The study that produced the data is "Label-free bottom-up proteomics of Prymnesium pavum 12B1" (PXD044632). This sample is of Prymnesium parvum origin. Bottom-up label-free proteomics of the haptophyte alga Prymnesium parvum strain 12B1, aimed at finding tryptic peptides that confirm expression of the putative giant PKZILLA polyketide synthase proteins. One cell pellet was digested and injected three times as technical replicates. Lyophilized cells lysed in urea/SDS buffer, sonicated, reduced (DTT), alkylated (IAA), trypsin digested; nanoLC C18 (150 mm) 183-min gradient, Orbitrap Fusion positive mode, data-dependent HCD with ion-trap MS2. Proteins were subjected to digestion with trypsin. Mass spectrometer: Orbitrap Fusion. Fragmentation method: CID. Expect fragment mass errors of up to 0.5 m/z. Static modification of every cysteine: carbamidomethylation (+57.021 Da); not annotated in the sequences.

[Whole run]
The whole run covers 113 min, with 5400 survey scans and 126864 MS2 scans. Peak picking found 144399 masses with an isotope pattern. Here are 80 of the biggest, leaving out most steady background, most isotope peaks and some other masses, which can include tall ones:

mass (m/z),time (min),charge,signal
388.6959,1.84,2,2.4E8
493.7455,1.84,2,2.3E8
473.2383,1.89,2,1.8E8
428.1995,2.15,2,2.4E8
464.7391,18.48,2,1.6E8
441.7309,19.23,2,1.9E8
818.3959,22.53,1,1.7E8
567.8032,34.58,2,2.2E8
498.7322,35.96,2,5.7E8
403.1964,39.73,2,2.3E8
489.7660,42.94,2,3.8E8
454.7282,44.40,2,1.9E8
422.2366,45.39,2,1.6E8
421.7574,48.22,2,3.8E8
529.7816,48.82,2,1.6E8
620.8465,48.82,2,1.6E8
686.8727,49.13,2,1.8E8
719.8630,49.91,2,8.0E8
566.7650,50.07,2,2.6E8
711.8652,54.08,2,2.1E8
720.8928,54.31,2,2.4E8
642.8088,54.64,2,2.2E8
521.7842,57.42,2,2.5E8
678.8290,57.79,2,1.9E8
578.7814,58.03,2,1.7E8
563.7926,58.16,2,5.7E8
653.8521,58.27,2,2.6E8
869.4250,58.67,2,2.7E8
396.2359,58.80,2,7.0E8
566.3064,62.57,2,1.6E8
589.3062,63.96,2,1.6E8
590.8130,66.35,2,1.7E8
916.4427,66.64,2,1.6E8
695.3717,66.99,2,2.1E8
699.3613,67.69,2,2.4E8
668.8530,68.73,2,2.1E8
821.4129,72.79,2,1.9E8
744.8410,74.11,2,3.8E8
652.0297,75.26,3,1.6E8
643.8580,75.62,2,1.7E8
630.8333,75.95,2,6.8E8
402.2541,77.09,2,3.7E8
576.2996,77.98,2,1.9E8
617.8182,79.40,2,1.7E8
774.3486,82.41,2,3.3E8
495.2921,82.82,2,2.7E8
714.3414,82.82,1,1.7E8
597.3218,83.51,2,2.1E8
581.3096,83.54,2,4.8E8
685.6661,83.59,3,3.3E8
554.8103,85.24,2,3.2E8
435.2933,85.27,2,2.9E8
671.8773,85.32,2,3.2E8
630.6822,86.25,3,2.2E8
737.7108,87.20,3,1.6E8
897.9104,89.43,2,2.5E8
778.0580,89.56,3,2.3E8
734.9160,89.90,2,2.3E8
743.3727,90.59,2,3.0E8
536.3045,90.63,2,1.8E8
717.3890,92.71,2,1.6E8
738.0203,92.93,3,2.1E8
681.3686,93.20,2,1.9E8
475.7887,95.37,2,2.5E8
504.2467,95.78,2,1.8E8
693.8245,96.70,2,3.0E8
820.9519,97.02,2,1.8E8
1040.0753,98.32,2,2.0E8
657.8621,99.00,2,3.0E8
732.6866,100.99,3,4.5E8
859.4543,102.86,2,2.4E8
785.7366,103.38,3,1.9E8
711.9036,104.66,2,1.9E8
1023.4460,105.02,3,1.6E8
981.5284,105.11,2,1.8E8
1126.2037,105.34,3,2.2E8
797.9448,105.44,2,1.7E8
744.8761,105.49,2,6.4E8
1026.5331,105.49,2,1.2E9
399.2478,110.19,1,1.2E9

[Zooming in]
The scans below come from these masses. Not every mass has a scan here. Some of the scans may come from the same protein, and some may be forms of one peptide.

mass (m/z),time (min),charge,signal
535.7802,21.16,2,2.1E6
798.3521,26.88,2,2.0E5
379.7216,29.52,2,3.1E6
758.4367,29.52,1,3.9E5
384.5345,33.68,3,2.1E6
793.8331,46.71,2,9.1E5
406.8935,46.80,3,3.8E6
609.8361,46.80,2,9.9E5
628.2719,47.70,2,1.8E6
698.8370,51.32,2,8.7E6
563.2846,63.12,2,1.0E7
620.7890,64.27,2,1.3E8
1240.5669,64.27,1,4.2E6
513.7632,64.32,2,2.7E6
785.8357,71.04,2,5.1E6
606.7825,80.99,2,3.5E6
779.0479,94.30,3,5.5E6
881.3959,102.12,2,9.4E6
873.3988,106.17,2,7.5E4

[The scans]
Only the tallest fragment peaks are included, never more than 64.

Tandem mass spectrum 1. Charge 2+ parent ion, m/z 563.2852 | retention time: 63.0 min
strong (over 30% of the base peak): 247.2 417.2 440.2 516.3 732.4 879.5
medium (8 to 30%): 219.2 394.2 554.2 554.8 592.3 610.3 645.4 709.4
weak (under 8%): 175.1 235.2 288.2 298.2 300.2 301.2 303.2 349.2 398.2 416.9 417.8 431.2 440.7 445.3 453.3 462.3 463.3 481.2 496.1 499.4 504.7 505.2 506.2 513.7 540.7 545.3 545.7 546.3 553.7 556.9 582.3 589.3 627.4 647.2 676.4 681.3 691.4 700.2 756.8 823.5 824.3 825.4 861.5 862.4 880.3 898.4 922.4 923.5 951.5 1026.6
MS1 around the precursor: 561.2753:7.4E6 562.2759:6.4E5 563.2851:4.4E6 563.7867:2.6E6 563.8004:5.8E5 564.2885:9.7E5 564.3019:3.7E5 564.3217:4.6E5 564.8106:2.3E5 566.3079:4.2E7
Fragment matches: 175.1 -> y(1) +R, 303.2 -> y(2) +Q, 417.2 -> y(3) +N, 516.3 -> y(4) +V, 645.4 -> y(5) +E, 732.4 -> y(6) +S, 879.5 -> y(7) +F, 440.2 -> y(7)++, 513.7 -> y(8)++ +F, 247.2 -> b(2) +VF, 394.2 -> b(3) +F, 481.2 -> b(4) +S, 610.3 -> b(5) +E, 709.4 -> b(6) +V, 823.5 -> b(7) +N, 951.5 -> b(8) +Q, 861.5 -> y(7)-H2O, 862.4 -> y(7)-NH3, 431.2 -> y(7)-H2O++, 463.3 -> b(4)-H2O, 592.3 -> b(5)-H2O, 691.4 -> b(6)-H2O, 219.2 -> a(2), 582.3 -> a(5), 554.2 -> parent-H2O++, 824.3 -> b(7) 13C
Ranking: {"VFFSEVNQR": "99%"}
Protein: Peptidase M24 domain-containing protein (AB1Y20_009655, A0AB34K0Z8)

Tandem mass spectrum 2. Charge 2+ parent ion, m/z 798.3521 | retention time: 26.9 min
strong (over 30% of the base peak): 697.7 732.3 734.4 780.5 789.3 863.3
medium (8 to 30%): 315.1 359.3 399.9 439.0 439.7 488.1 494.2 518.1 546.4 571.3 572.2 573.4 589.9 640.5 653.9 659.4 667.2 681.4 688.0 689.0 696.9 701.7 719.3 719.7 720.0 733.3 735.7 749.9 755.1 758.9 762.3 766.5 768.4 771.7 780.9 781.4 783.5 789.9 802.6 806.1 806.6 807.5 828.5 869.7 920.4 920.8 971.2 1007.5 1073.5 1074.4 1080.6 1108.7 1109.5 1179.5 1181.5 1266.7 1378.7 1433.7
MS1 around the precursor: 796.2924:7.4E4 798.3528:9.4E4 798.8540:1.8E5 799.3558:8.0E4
Fragment matches: 518.1 -> y(4), 719.3 -> y(7) +GGS, 806.6 -> y(8) +S, 863.3 -> y(9) +G, 920.4 -> y(10) +G, 1007.5 -> y(11) +S, 1179.5 -> y(13) +AT, 1266.7 -> y(14) +S, 697.7 -> y(16)++ +AG, 488.1 -> b(6), 1378.7 -> b(16), 732.3 -> y(17)-H2O++, 571.3 -> b(7)-H2O, 572.2 -> b(7)-NH3, 659.4 -> b(8)-NH3, 789.3 -> parent-H2O++, 807.5 -> y(8) 13C
Ranking: {"NSAGSATSGGSGGSNWAK": "99%"}
Protein: C-CAP/cofactor C-like domain-containing protein (AB1Y20_005819, A0AB34J0V6)

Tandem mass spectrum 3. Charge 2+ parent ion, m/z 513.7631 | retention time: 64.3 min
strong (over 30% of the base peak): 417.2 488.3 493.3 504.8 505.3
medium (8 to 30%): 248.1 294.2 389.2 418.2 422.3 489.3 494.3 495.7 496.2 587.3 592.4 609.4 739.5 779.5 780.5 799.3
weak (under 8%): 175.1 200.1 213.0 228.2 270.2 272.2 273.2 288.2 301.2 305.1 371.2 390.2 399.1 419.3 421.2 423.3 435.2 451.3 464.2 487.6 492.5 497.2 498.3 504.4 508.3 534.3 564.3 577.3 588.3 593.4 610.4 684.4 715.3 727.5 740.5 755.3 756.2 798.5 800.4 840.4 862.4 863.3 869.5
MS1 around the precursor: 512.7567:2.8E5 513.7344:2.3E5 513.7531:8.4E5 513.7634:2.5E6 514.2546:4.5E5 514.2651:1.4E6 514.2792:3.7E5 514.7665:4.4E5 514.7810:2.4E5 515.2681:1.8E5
Fragment matches: 294.2 -> y(2) +FK, 422.3 -> y(3) +Q, 493.3 -> y(4) +A, 592.4 -> y(5) +V, 739.5 -> y(6) +F, 840.4 -> y(7) +T, 288.2 -> b(3) +EGT, 435.2 -> b(4) +F, 534.3 -> b(5) +V, 270.2 -> b(3)-H2O, 417.2 -> b(4)-H2O, 587.3 -> b(6)-H2O, 715.3 -> b(7)-H2O, 862.4 -> b(8)-H2O, 577.3 -> a(6), 504.8 -> parent-H2O++, 418.2 -> b(4)-H2O 13C, 423.3 -> y(3) 13C, 494.3 -> y(4) 13C, 588.3 -> b(6)-H2O 13C, 593.4 -> y(5) 13C, 740.5 -> y(6) 13C, 863.3 -> b(8)-H2O 13C
Ranking: {"EGTFVAQFK": "99%"}
Protein: Peptidase M24 domain-containing protein (AB1Y20_009655, A0AB34K0Z8)

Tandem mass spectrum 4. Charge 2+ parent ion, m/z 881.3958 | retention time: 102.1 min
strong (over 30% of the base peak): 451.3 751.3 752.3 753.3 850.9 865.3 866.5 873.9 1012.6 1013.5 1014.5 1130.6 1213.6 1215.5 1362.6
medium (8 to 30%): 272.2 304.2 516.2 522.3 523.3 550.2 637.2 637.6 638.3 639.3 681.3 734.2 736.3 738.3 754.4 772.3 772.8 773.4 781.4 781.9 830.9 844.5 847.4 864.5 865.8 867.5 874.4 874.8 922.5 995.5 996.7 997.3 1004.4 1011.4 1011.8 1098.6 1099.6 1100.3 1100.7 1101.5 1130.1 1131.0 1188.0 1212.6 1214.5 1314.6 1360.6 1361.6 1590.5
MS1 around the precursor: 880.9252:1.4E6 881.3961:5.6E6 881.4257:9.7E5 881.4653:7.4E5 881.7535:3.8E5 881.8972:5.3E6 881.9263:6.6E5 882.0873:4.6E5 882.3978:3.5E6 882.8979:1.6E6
Fragment matches: 304.2 -> y(2) +ER, 451.3 -> y(3) +F, 522.3 -> y(4) +A, 637.2 -> y(5) +D, 864.5 -> y(7) +IN, 1098.6 -> y(9) +SF, 1212.6 -> y(10) +N, 550.2 -> b(5), 847.4 -> y(7)-NH3, 272.2 -> b(3)-H2O, 734.2 -> b(7)-NH3 or y(6)-NH3, 751.3 -> y(6) or b(7), 1011.4 -> y(8) or b(9)
Ranking: {"AMSIM(+15.99)NSFINDAFER": "55%", "AM(+15.99)SIMNSFINDAFER": "30%"}
The doubt is over which residue is modified.
Protein: Histone H2B (AB1Y20_019097, A0AB34JQG1)

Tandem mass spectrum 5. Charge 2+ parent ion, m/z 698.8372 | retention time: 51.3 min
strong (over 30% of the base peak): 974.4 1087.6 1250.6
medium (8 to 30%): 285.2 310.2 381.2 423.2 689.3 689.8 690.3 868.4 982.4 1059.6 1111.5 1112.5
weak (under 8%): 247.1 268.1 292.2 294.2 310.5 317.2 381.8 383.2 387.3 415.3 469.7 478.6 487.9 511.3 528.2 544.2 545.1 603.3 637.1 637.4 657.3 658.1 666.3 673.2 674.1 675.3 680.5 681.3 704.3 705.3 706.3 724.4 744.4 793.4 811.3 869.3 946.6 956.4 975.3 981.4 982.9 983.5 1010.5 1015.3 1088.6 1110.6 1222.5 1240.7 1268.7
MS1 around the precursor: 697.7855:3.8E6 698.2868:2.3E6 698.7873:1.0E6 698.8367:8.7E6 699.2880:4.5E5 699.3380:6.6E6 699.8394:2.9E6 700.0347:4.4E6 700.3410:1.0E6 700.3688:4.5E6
Fragment matches: 310.2 -> y(2) +YK, 423.2 -> y(3) +I, 381.2 -> y(6)++ +SSY, 1010.5 -> y(8) +SY, 1240.7 -> y(10) +TE, 387.3 -> b(3) +RTE, 637.4 -> b(5) +SY, 724.4 -> b(6) +S, 811.3 -> b(7) +S, 974.4 -> b(8) +Y, 1087.6 -> b(9) +I, 1250.6 -> b(10) +Y, 292.2 -> y(2)-H2O, 793.4 -> b(7)-H2O, 956.4 -> b(8)-H2O, 1059.6 -> a(9), 689.8 -> parent-H2O++, 975.3 -> b(8) 13C, 1088.6 -> b(9) 13C
Ranking: {"RTESYSSYIYK": "99%"}
Protein: Histone H2B (AB1Y20_019097, A0AB34JQG1)

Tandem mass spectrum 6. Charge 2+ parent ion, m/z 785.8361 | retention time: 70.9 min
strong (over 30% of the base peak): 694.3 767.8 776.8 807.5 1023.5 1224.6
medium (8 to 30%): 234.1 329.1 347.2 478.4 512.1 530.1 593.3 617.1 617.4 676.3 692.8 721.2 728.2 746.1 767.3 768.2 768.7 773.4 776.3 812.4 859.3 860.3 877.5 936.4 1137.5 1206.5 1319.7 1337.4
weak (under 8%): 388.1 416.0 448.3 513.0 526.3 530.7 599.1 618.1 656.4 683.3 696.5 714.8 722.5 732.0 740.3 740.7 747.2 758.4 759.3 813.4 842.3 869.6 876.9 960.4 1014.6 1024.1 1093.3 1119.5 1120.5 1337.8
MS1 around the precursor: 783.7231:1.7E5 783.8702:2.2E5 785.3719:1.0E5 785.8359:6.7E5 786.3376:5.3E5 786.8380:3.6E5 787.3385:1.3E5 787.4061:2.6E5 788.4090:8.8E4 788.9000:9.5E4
Fragment matches: 234.1 -> y(2) +SK, 478.4 -> y(4) +MI, 593.3 -> y(5) +D, 694.3 -> y(6) +T, 807.5 -> y(7) +I, 936.4 -> y(8) +E, 1023.5 -> y(9) +S, 1137.5 -> y(10) +N, 1224.6 -> y(11) +S, 692.8 -> y(12)++ +C, 877.5 -> b(8), 1093.3 -> b(10) +TD, 1337.4 -> b(12) +MI, 676.3 -> y(6)-H2O, 1119.5 -> y(10)-H2O, 329.1 -> b(3)-H2O, 416.0 -> b(4)-H2O, 530.1 -> b(5)-H2O, 617.1 -> b(6)-H2O, 746.1 -> b(7)-H2O, 859.3 -> b(8)-H2O, 960.4 -> b(9)-H2O, 347.2 -> y(3) or b(3), 1206.5 -> b(11)-H2O or y(11)-H2O, 776.8 -> parent-H2O++
Ranking: {"EGCSNSEITDMISK": "99%"}
Protein: Peptidase M24 domain-containing protein (AB1Y20_009655, A0AB34K0Z8)

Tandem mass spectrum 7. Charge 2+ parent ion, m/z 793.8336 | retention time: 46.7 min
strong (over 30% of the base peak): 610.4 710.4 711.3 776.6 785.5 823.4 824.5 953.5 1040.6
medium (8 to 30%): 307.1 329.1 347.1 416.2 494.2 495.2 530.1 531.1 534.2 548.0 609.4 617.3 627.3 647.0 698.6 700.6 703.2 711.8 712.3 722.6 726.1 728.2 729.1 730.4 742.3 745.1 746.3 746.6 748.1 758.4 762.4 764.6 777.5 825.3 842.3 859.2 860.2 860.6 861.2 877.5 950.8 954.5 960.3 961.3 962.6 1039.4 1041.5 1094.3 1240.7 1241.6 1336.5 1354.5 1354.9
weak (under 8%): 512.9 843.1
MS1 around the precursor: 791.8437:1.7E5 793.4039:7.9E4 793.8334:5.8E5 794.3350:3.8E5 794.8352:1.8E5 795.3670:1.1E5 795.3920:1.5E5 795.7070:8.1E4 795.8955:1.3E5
Relative to scan 6, the neutral mass is about 16.00 Da heavier. Recurring here: scan 6's b(8). Shifted by that mass: scan 6's y(4) to 494.2, y(5) to 609.4, y(6) to 710.4, y(7) to 823.4, y(9) to 1039.4.
Fragment matches: 494.2 -> y(4), 609.4 -> y(5) +D, 710.4 -> y(6) +T, 823.4 -> y(7) +I, 1039.4 -> y(9) +SE, 1240.7 -> y(11) +SN, 548.0 -> b(5), 877.5 -> b(8) +SEI, 416.2 -> b(4)-H2O, 530.1 -> b(5)-H2O, 617.3 -> b(6)-H2O, 746.3 -> b(7)-H2O, 859.2 -> b(8)-H2O, 960.3 -> b(9)-H2O, 961.3 -> b(9)-NH3, 1336.5 -> b(12)-NH3, 329.1 -> b(3)-H2O or y(3)-H2O, 347.1 -> b(3) or y(3), 711.3 -> y(6) 13C, 860.2 -> b(8)-H2O 13C
Ranking: {"EGCSNSEITDM(+15.99)ISK": "99%"}
Protein: Peptidase M24 domain-containing protein (AB1Y20_009655, A0AB34K0Z8)

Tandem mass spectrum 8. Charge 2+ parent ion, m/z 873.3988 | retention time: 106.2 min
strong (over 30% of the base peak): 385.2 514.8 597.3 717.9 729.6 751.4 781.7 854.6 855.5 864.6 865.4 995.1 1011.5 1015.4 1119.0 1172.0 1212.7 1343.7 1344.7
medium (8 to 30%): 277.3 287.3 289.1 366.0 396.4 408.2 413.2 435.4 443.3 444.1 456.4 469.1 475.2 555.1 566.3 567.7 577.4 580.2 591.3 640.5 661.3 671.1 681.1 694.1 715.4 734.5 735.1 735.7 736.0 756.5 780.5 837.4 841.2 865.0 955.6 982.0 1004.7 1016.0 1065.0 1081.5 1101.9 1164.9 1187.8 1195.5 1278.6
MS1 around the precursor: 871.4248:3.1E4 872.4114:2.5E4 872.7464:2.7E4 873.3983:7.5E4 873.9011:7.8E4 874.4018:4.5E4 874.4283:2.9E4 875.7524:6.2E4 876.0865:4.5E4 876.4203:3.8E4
Fragment matches: 751.4 -> y(6), 1011.5 -> y(8) +FI, 1212.7 -> y(10) +NS, 1343.7 -> y(11) +M, 385.2 -> b(4)-H2O, 1278.6 -> b(12)-NH3, 1081.5 -> y(9)-NH3 or a(10), 1344.7 -> y(11) 13C
Ranking: {"AMSIMNSFINDAFER": "90%"}
Protein: Histone H2B (AB1Y20_019097, A0AB34JQG1)

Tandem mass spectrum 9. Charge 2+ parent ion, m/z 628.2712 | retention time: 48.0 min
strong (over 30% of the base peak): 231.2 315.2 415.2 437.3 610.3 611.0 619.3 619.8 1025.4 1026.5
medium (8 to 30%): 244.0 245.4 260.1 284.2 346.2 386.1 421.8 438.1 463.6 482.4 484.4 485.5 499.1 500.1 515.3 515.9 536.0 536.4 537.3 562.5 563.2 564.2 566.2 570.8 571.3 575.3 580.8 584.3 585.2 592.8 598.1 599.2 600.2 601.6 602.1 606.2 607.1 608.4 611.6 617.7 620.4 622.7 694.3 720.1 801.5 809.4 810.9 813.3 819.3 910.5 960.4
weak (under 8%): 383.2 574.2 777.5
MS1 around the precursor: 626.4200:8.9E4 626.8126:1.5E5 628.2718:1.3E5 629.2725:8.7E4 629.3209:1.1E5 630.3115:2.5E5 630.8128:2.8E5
Fragment matches: 437.3 -> y(3) +FDR, 536.4 -> y(4) +V, 694.3 -> y(6) +SA, 809.4 -> y(7) +D, 910.5 -> y(8) +T, 1025.4 -> y(9) +D, 231.2 -> b(2) +TE, 346.2 -> b(3) +D, 720.1 -> b(7), 819.3 -> b(8) +V, 619.3 -> parent-H2O++, 438.1 -> y(3) 13C, 1026.5 -> y(9) 13C
Ranking: {"TEDTDSAVFDR": "99%"}
Protein: 3-hydroxyacyl-CoA dehydrogenase (AB1Y20_015011, A0AB34JVU8)

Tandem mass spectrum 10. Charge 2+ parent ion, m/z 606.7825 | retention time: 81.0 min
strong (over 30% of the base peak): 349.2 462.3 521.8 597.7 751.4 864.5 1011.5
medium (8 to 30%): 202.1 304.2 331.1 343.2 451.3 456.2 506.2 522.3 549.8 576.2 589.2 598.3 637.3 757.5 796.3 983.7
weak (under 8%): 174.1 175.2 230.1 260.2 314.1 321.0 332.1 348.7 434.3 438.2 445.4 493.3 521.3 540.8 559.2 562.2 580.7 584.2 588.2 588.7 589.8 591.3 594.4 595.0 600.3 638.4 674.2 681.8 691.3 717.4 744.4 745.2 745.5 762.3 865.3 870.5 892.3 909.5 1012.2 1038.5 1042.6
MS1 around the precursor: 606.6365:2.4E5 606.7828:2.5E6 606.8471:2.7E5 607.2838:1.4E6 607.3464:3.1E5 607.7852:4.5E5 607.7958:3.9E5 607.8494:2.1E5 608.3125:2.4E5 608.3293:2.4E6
Fragment matches: 175.2 -> y(1) +R, 304.2 -> y(2) +E, 451.3 -> y(3) +F, 522.3 -> y(4) +A, 637.3 -> y(5) +D, 751.4 -> y(6) +N, 864.5 -> y(7) +I, 1011.5 -> y(8) +F, 506.2 -> y(8)++, 549.8 -> y(9)++ +S, 202.1 -> b(2) +NS, 349.2 -> b(3) +F, 462.3 -> b(4) +I, 576.2 -> b(5) +N, 691.3 -> b(6) +D, 762.3 -> b(7) +A, 909.5 -> b(8) +F, 1038.5 -> b(9) +E, 331.1 -> b(3)-H2O, 445.4 -> b(4)-NH3, 559.2 -> b(5)-NH3, 744.4 -> b(7)-H2O, 174.1 -> a(2), 597.7 -> parent-H2O++, 638.4 -> y(5) 13C, 865.3 -> y(7) 13C
Ranking: {"NSFINDAFER": "99%"}
Protein: Histone H2B (AB1Y20_019097, A0AB34JQG1)

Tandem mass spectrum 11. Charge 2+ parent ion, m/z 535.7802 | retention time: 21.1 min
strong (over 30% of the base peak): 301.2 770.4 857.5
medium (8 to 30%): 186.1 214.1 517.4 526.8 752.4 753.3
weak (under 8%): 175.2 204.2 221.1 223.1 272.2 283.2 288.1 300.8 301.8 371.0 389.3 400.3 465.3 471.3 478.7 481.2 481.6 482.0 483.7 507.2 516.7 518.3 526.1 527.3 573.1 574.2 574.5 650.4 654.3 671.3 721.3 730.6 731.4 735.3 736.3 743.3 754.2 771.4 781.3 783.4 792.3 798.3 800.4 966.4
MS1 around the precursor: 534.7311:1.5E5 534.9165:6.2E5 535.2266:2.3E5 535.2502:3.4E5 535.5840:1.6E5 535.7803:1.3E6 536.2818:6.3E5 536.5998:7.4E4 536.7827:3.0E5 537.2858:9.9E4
Fragment matches: 204.2 -> y(2) +GK, 301.2 -> y(3) +P, 400.3 -> y(4) +V, 471.3 -> y(5) +A, 800.4 -> y(9), 857.5 -> y(10) +G, 214.1 -> b(2) +NV, 671.3 -> b(8), 770.4 -> b(9) +V, 283.2 -> y(3)-H2O, 752.4 -> b(9)-H2O, 753.3 -> b(9)-NH3, 186.1 -> a(2) or y(2)-H2O, 526.8 -> parent-H2O++, 754.2 -> b(9)-NH3 13C, 771.4 -> b(9) 13C
Ranking: {"NVGGSNAAVPGK": "99%"}
Protein: PDZ domain-containing protein (AB1Y20_011734, A0AB34IK91)

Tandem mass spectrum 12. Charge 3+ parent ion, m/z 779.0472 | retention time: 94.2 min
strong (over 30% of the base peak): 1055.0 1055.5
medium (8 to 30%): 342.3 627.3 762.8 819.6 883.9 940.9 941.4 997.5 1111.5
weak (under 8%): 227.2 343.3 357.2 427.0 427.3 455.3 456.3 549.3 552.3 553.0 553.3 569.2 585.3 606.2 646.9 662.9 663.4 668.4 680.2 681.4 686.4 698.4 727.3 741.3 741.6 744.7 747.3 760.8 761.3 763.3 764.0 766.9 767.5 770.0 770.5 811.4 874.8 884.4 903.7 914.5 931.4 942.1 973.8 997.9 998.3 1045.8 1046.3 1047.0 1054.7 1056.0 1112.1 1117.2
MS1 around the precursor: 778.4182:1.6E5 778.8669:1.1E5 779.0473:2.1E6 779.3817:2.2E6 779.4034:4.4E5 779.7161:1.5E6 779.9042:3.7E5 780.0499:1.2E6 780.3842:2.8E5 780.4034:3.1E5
Fragment matches: 553.3 -> y(4), 606.2 -> y(10)++, 662.9 -> y(11)++ +L, 727.3 -> y(12)++ +E, 762.8 -> y(13)++ +A, 819.6 -> y(14)++ +I, 883.9 -> y(15)++ +E, 940.9 -> y(16)++ +N, 997.5 -> y(17)++ +I, 1055.0 -> y(18)++ +D, 1111.5 -> y(19)++ +L, 227.2 -> b(2) +IL, 342.3 -> b(3) +D, 455.3 -> b(4) +I, 698.4 -> b(6) +NE, 681.4 -> b(6)-NH3, 427.3 -> a(4)
Ranking: {"ILDINEIAELNADDKDTYNR": "99%"}
Protein: Uncharacterized protein (AB1Y20_009951, A0AB34K5Z0)

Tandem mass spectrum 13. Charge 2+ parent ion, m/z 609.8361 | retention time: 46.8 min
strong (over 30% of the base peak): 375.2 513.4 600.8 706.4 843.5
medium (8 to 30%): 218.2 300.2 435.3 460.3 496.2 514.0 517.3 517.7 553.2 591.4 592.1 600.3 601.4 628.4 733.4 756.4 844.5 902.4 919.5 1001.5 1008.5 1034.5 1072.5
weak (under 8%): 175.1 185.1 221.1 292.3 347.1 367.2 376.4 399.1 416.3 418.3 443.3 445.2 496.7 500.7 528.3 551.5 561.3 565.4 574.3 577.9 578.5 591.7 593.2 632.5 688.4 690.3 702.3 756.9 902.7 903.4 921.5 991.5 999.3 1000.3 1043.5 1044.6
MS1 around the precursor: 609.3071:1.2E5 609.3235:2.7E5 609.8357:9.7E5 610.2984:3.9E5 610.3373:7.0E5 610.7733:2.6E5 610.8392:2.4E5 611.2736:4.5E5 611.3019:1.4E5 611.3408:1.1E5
Fragment matches: 175.1 -> y(1) +R, 347.1 -> y(3) +AT, 460.3 -> y(4) +L, 561.3 -> y(5) +T, 632.5 -> y(6) +A, 733.4 -> y(7) +T, 921.5 -> y(9) +ST, 1008.5 -> y(10) +S, 553.2 -> y(11)++ +P, 443.3 -> y(4)-NH3, 991.5 -> y(10)-NH3, 600.8 -> parent-H2O++
Ranking: {"LPSSTTATLATR": "99%"}
Protein: C-CAP/cofactor C-like domain-containing protein (AB1Y20_005819, A0AB34J0V6)

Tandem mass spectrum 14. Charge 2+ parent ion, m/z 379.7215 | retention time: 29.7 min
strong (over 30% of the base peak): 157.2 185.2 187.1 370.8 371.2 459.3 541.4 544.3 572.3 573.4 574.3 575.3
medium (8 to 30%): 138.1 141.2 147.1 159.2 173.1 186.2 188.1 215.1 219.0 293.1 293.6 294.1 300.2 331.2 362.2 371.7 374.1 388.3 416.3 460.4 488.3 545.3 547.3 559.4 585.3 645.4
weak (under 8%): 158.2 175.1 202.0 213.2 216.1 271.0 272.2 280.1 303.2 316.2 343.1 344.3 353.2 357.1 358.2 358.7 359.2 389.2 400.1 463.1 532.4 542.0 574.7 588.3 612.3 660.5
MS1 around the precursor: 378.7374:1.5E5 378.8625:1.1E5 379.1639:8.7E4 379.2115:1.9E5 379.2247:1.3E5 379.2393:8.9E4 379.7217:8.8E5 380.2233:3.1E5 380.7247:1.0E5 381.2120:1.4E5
Fragment matches: 147.1 -> y(1) +K, 331.2 -> y(3) +IA, 388.3 -> y(4) +G, 459.3 -> y(5) +A, 572.3 -> y(6) +I, 187.1 -> b(2) +GE, 300.2 -> b(3) +I, 541.4 -> b(6) +AGI, 612.3 -> b(7) +A, 353.2 -> b(4)-H2O, 272.2 -> a(3), 370.8 -> parent-H2O++
Ranking: {"GEIAGIAK": "85%"}
Protein: Uncharacterized protein (AB1Y20_009951, A0AB34K5Z0)

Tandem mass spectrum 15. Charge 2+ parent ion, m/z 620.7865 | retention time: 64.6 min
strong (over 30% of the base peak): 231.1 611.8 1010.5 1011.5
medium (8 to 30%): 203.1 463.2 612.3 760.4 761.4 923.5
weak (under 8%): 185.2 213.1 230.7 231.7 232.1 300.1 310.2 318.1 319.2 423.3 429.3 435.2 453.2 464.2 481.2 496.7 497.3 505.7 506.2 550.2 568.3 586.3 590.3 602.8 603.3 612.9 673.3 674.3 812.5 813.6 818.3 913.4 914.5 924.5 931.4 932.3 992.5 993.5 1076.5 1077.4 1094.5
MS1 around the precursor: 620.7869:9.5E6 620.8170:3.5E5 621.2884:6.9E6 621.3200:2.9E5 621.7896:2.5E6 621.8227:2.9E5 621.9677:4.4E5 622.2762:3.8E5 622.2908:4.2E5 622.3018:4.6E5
Against scan 5, the neutral mass is about 156.10 Da lighter. Shared peaks include scan 5's y(2), y(3) and y(8). Shifted by that mass: that scan's b(3) to 231.1 (b(2) here), b(5) to 481.2 (b(4) here), b(8) to 818.3 (b(7) here), b(9) to 931.4 (b(8) here), b(10) to 1094.5 (b(9) here).
Fragment matches: 310.2 -> y(2) +YK, 423.3 -> y(3) +I, 586.3 -> y(4) +Y, 673.3 -> y(5) +S, 760.4 -> y(6) +S, 923.5 -> y(7) +Y, 1010.5 -> y(8) +S, 231.1 -> b(2) +TE, 318.1 -> b(3) +S, 481.2 -> b(4) +Y, 818.3 -> b(7) +SSY, 931.4 -> b(8) +I, 1094.5 -> b(9) +Y, 992.5 -> y(8)-H2O, 496.7 -> y(8)-H2O++, 300.1 -> b(3)-H2O, 463.2 -> b(4)-H2O, 913.4 -> b(8)-H2O, 1076.5 -> b(9)-H2O, 203.1 -> a(2), 453.2 -> a(4), 611.8 -> parent-H2O++, 464.2 -> b(4)-H2O 13C, 674.3 -> y(5) 13C, 761.4 -> y(6) 13C, 914.5 -> b(8)-H2O 13C, 924.5 -> y(7) 13C, 932.3 -> b(8) 13C, 1011.5 -> y(8) 13C
Ranking: {"TESYSSYIYK": "99%"}
Protein: Histone H2B (AB1Y20_019097, A0AB34JQG1)

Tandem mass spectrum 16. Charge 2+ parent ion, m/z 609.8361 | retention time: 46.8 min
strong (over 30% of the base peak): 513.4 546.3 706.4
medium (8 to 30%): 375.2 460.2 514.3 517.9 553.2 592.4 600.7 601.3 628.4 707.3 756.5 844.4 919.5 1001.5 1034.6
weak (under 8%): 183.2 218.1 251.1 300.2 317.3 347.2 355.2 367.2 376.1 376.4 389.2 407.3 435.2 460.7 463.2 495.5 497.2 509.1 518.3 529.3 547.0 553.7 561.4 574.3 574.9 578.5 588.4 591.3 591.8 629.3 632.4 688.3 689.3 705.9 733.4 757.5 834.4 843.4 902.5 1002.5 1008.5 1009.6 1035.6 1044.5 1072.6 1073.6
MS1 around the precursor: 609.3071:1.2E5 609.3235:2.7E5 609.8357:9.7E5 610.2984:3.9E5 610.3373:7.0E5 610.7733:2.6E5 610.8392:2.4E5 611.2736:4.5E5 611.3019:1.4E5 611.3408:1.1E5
Same precursor as scan 13 and at about the same time. Recurring here: scan 13's y(3), y(4), y(5), y(6), y(7), y(10) and y(11)++.
Fragment matches: 347.2 -> y(3) +ATR, 460.2 -> y(4) +L, 561.4 -> y(5) +T, 632.4 -> y(6) +A, 733.4 -> y(7) +T, 834.4 -> y(8) +T, 1008.5 -> y(10) +SS, 553.2 -> y(11)++ +P, 1044.5 -> b(11), 183.2 -> a(2), 844.4 -> a(9), 600.7 -> parent-H2O++, 1009.6 -> y(10) 13C
Ranking: {"LPSSTTATLATR": "90%"}
Protein: C-CAP/cofactor C-like domain-containing protein (AB1Y20_005819, A0AB34J0V6)

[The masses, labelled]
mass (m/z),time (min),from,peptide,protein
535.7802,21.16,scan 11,NVGGSNAAVPGK,PDZ domain-containing protein (A0AB34IK91)
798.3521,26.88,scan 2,NSAGSATSGGSGGSNWAK,C-CAP/cofactor C-like domain-containing protein (A0AB34J0V6)
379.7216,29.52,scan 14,GEIAGIAK,Uncharacterized protein (A0AB34K5Z0)
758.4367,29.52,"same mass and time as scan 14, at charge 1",GEIAGIAK,Uncharacterized protein (A0AB34K5Z0)
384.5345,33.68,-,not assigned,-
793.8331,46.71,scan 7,EGCSNSEITDM(+15.99)ISK,Peptidase M24 domain-containing protein (A0AB34K0Z8)
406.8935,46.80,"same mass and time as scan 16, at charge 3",LPSSTTATLATR,C-CAP/cofactor C-like domain-containing protein (A0AB34J0V6)
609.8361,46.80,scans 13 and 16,LPSSTTATLATR,C-CAP/cofactor C-like domain-containing protein (A0AB34J0V6)
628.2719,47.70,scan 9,TEDTDSAVFDR,3-hydroxyacyl-CoA dehydrogenase (A0AB34JVU8)
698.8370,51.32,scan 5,RTESYSSYIYK,Histone H2B (A0AB34JQG1)
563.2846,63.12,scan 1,VFFSEVNQR,Peptidase M24 domain-containing protein (A0AB34K0Z8)
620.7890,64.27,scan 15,TESYSSYIYK,Histone H2B (A0AB34JQG1)
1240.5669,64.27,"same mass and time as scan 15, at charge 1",TESYSSYIYK,Histone H2B (A0AB34JQG1)
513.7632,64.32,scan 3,EGTFVAQFK,Peptidase M24 domain-containing protein (A0AB34K0Z8)
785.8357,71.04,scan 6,EGCSNSEITDMISK,Peptidase M24 domain-containing protein (A0AB34K0Z8)
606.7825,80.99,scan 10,NSFINDAFER,Histone H2B (A0AB34JQG1)
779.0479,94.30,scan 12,ILDINEIAELNADDKDTYNR,Uncharacterized protein (A0AB34K5Z0)
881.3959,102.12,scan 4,AMSIM(+15.99)NSFINDAFER (site uncertain),Histone H2B (A0AB34JQG1)
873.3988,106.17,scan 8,AMSIMNSFINDAFER,Histone H2B (A0AB34JQG1)

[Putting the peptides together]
- Scans 1, 3, 6 and 7: 3 peptides of Peptidase M24 domain-containing protein (AB1Y20_009655, A0AB34K0Z8). These scans cover residues 180-193, 283-291 and 330-338 of its 404 residues.
- Scans 2, 13 and 16: 2 peptides of C-CAP/cofactor C-like domain-containing protein (AB1Y20_005819, A0AB34J0V6). These scans cover residues 143-154 and 1006-1023 of its 1239 residues.
- Scans 4, 5, 8, 10 and 15: 4 peptides of Histone H2B (AB1Y20_019097, A0AB34JQG1). These scans cover residues 30-40 and 55-69 of its 122 residues.
- Scans 12 and 14: 2 peptides of Uncharacterized protein (AB1Y20_009951, A0AB34K5Z0). These scans cover residues 208-227 and 303-310 of its 323 residues.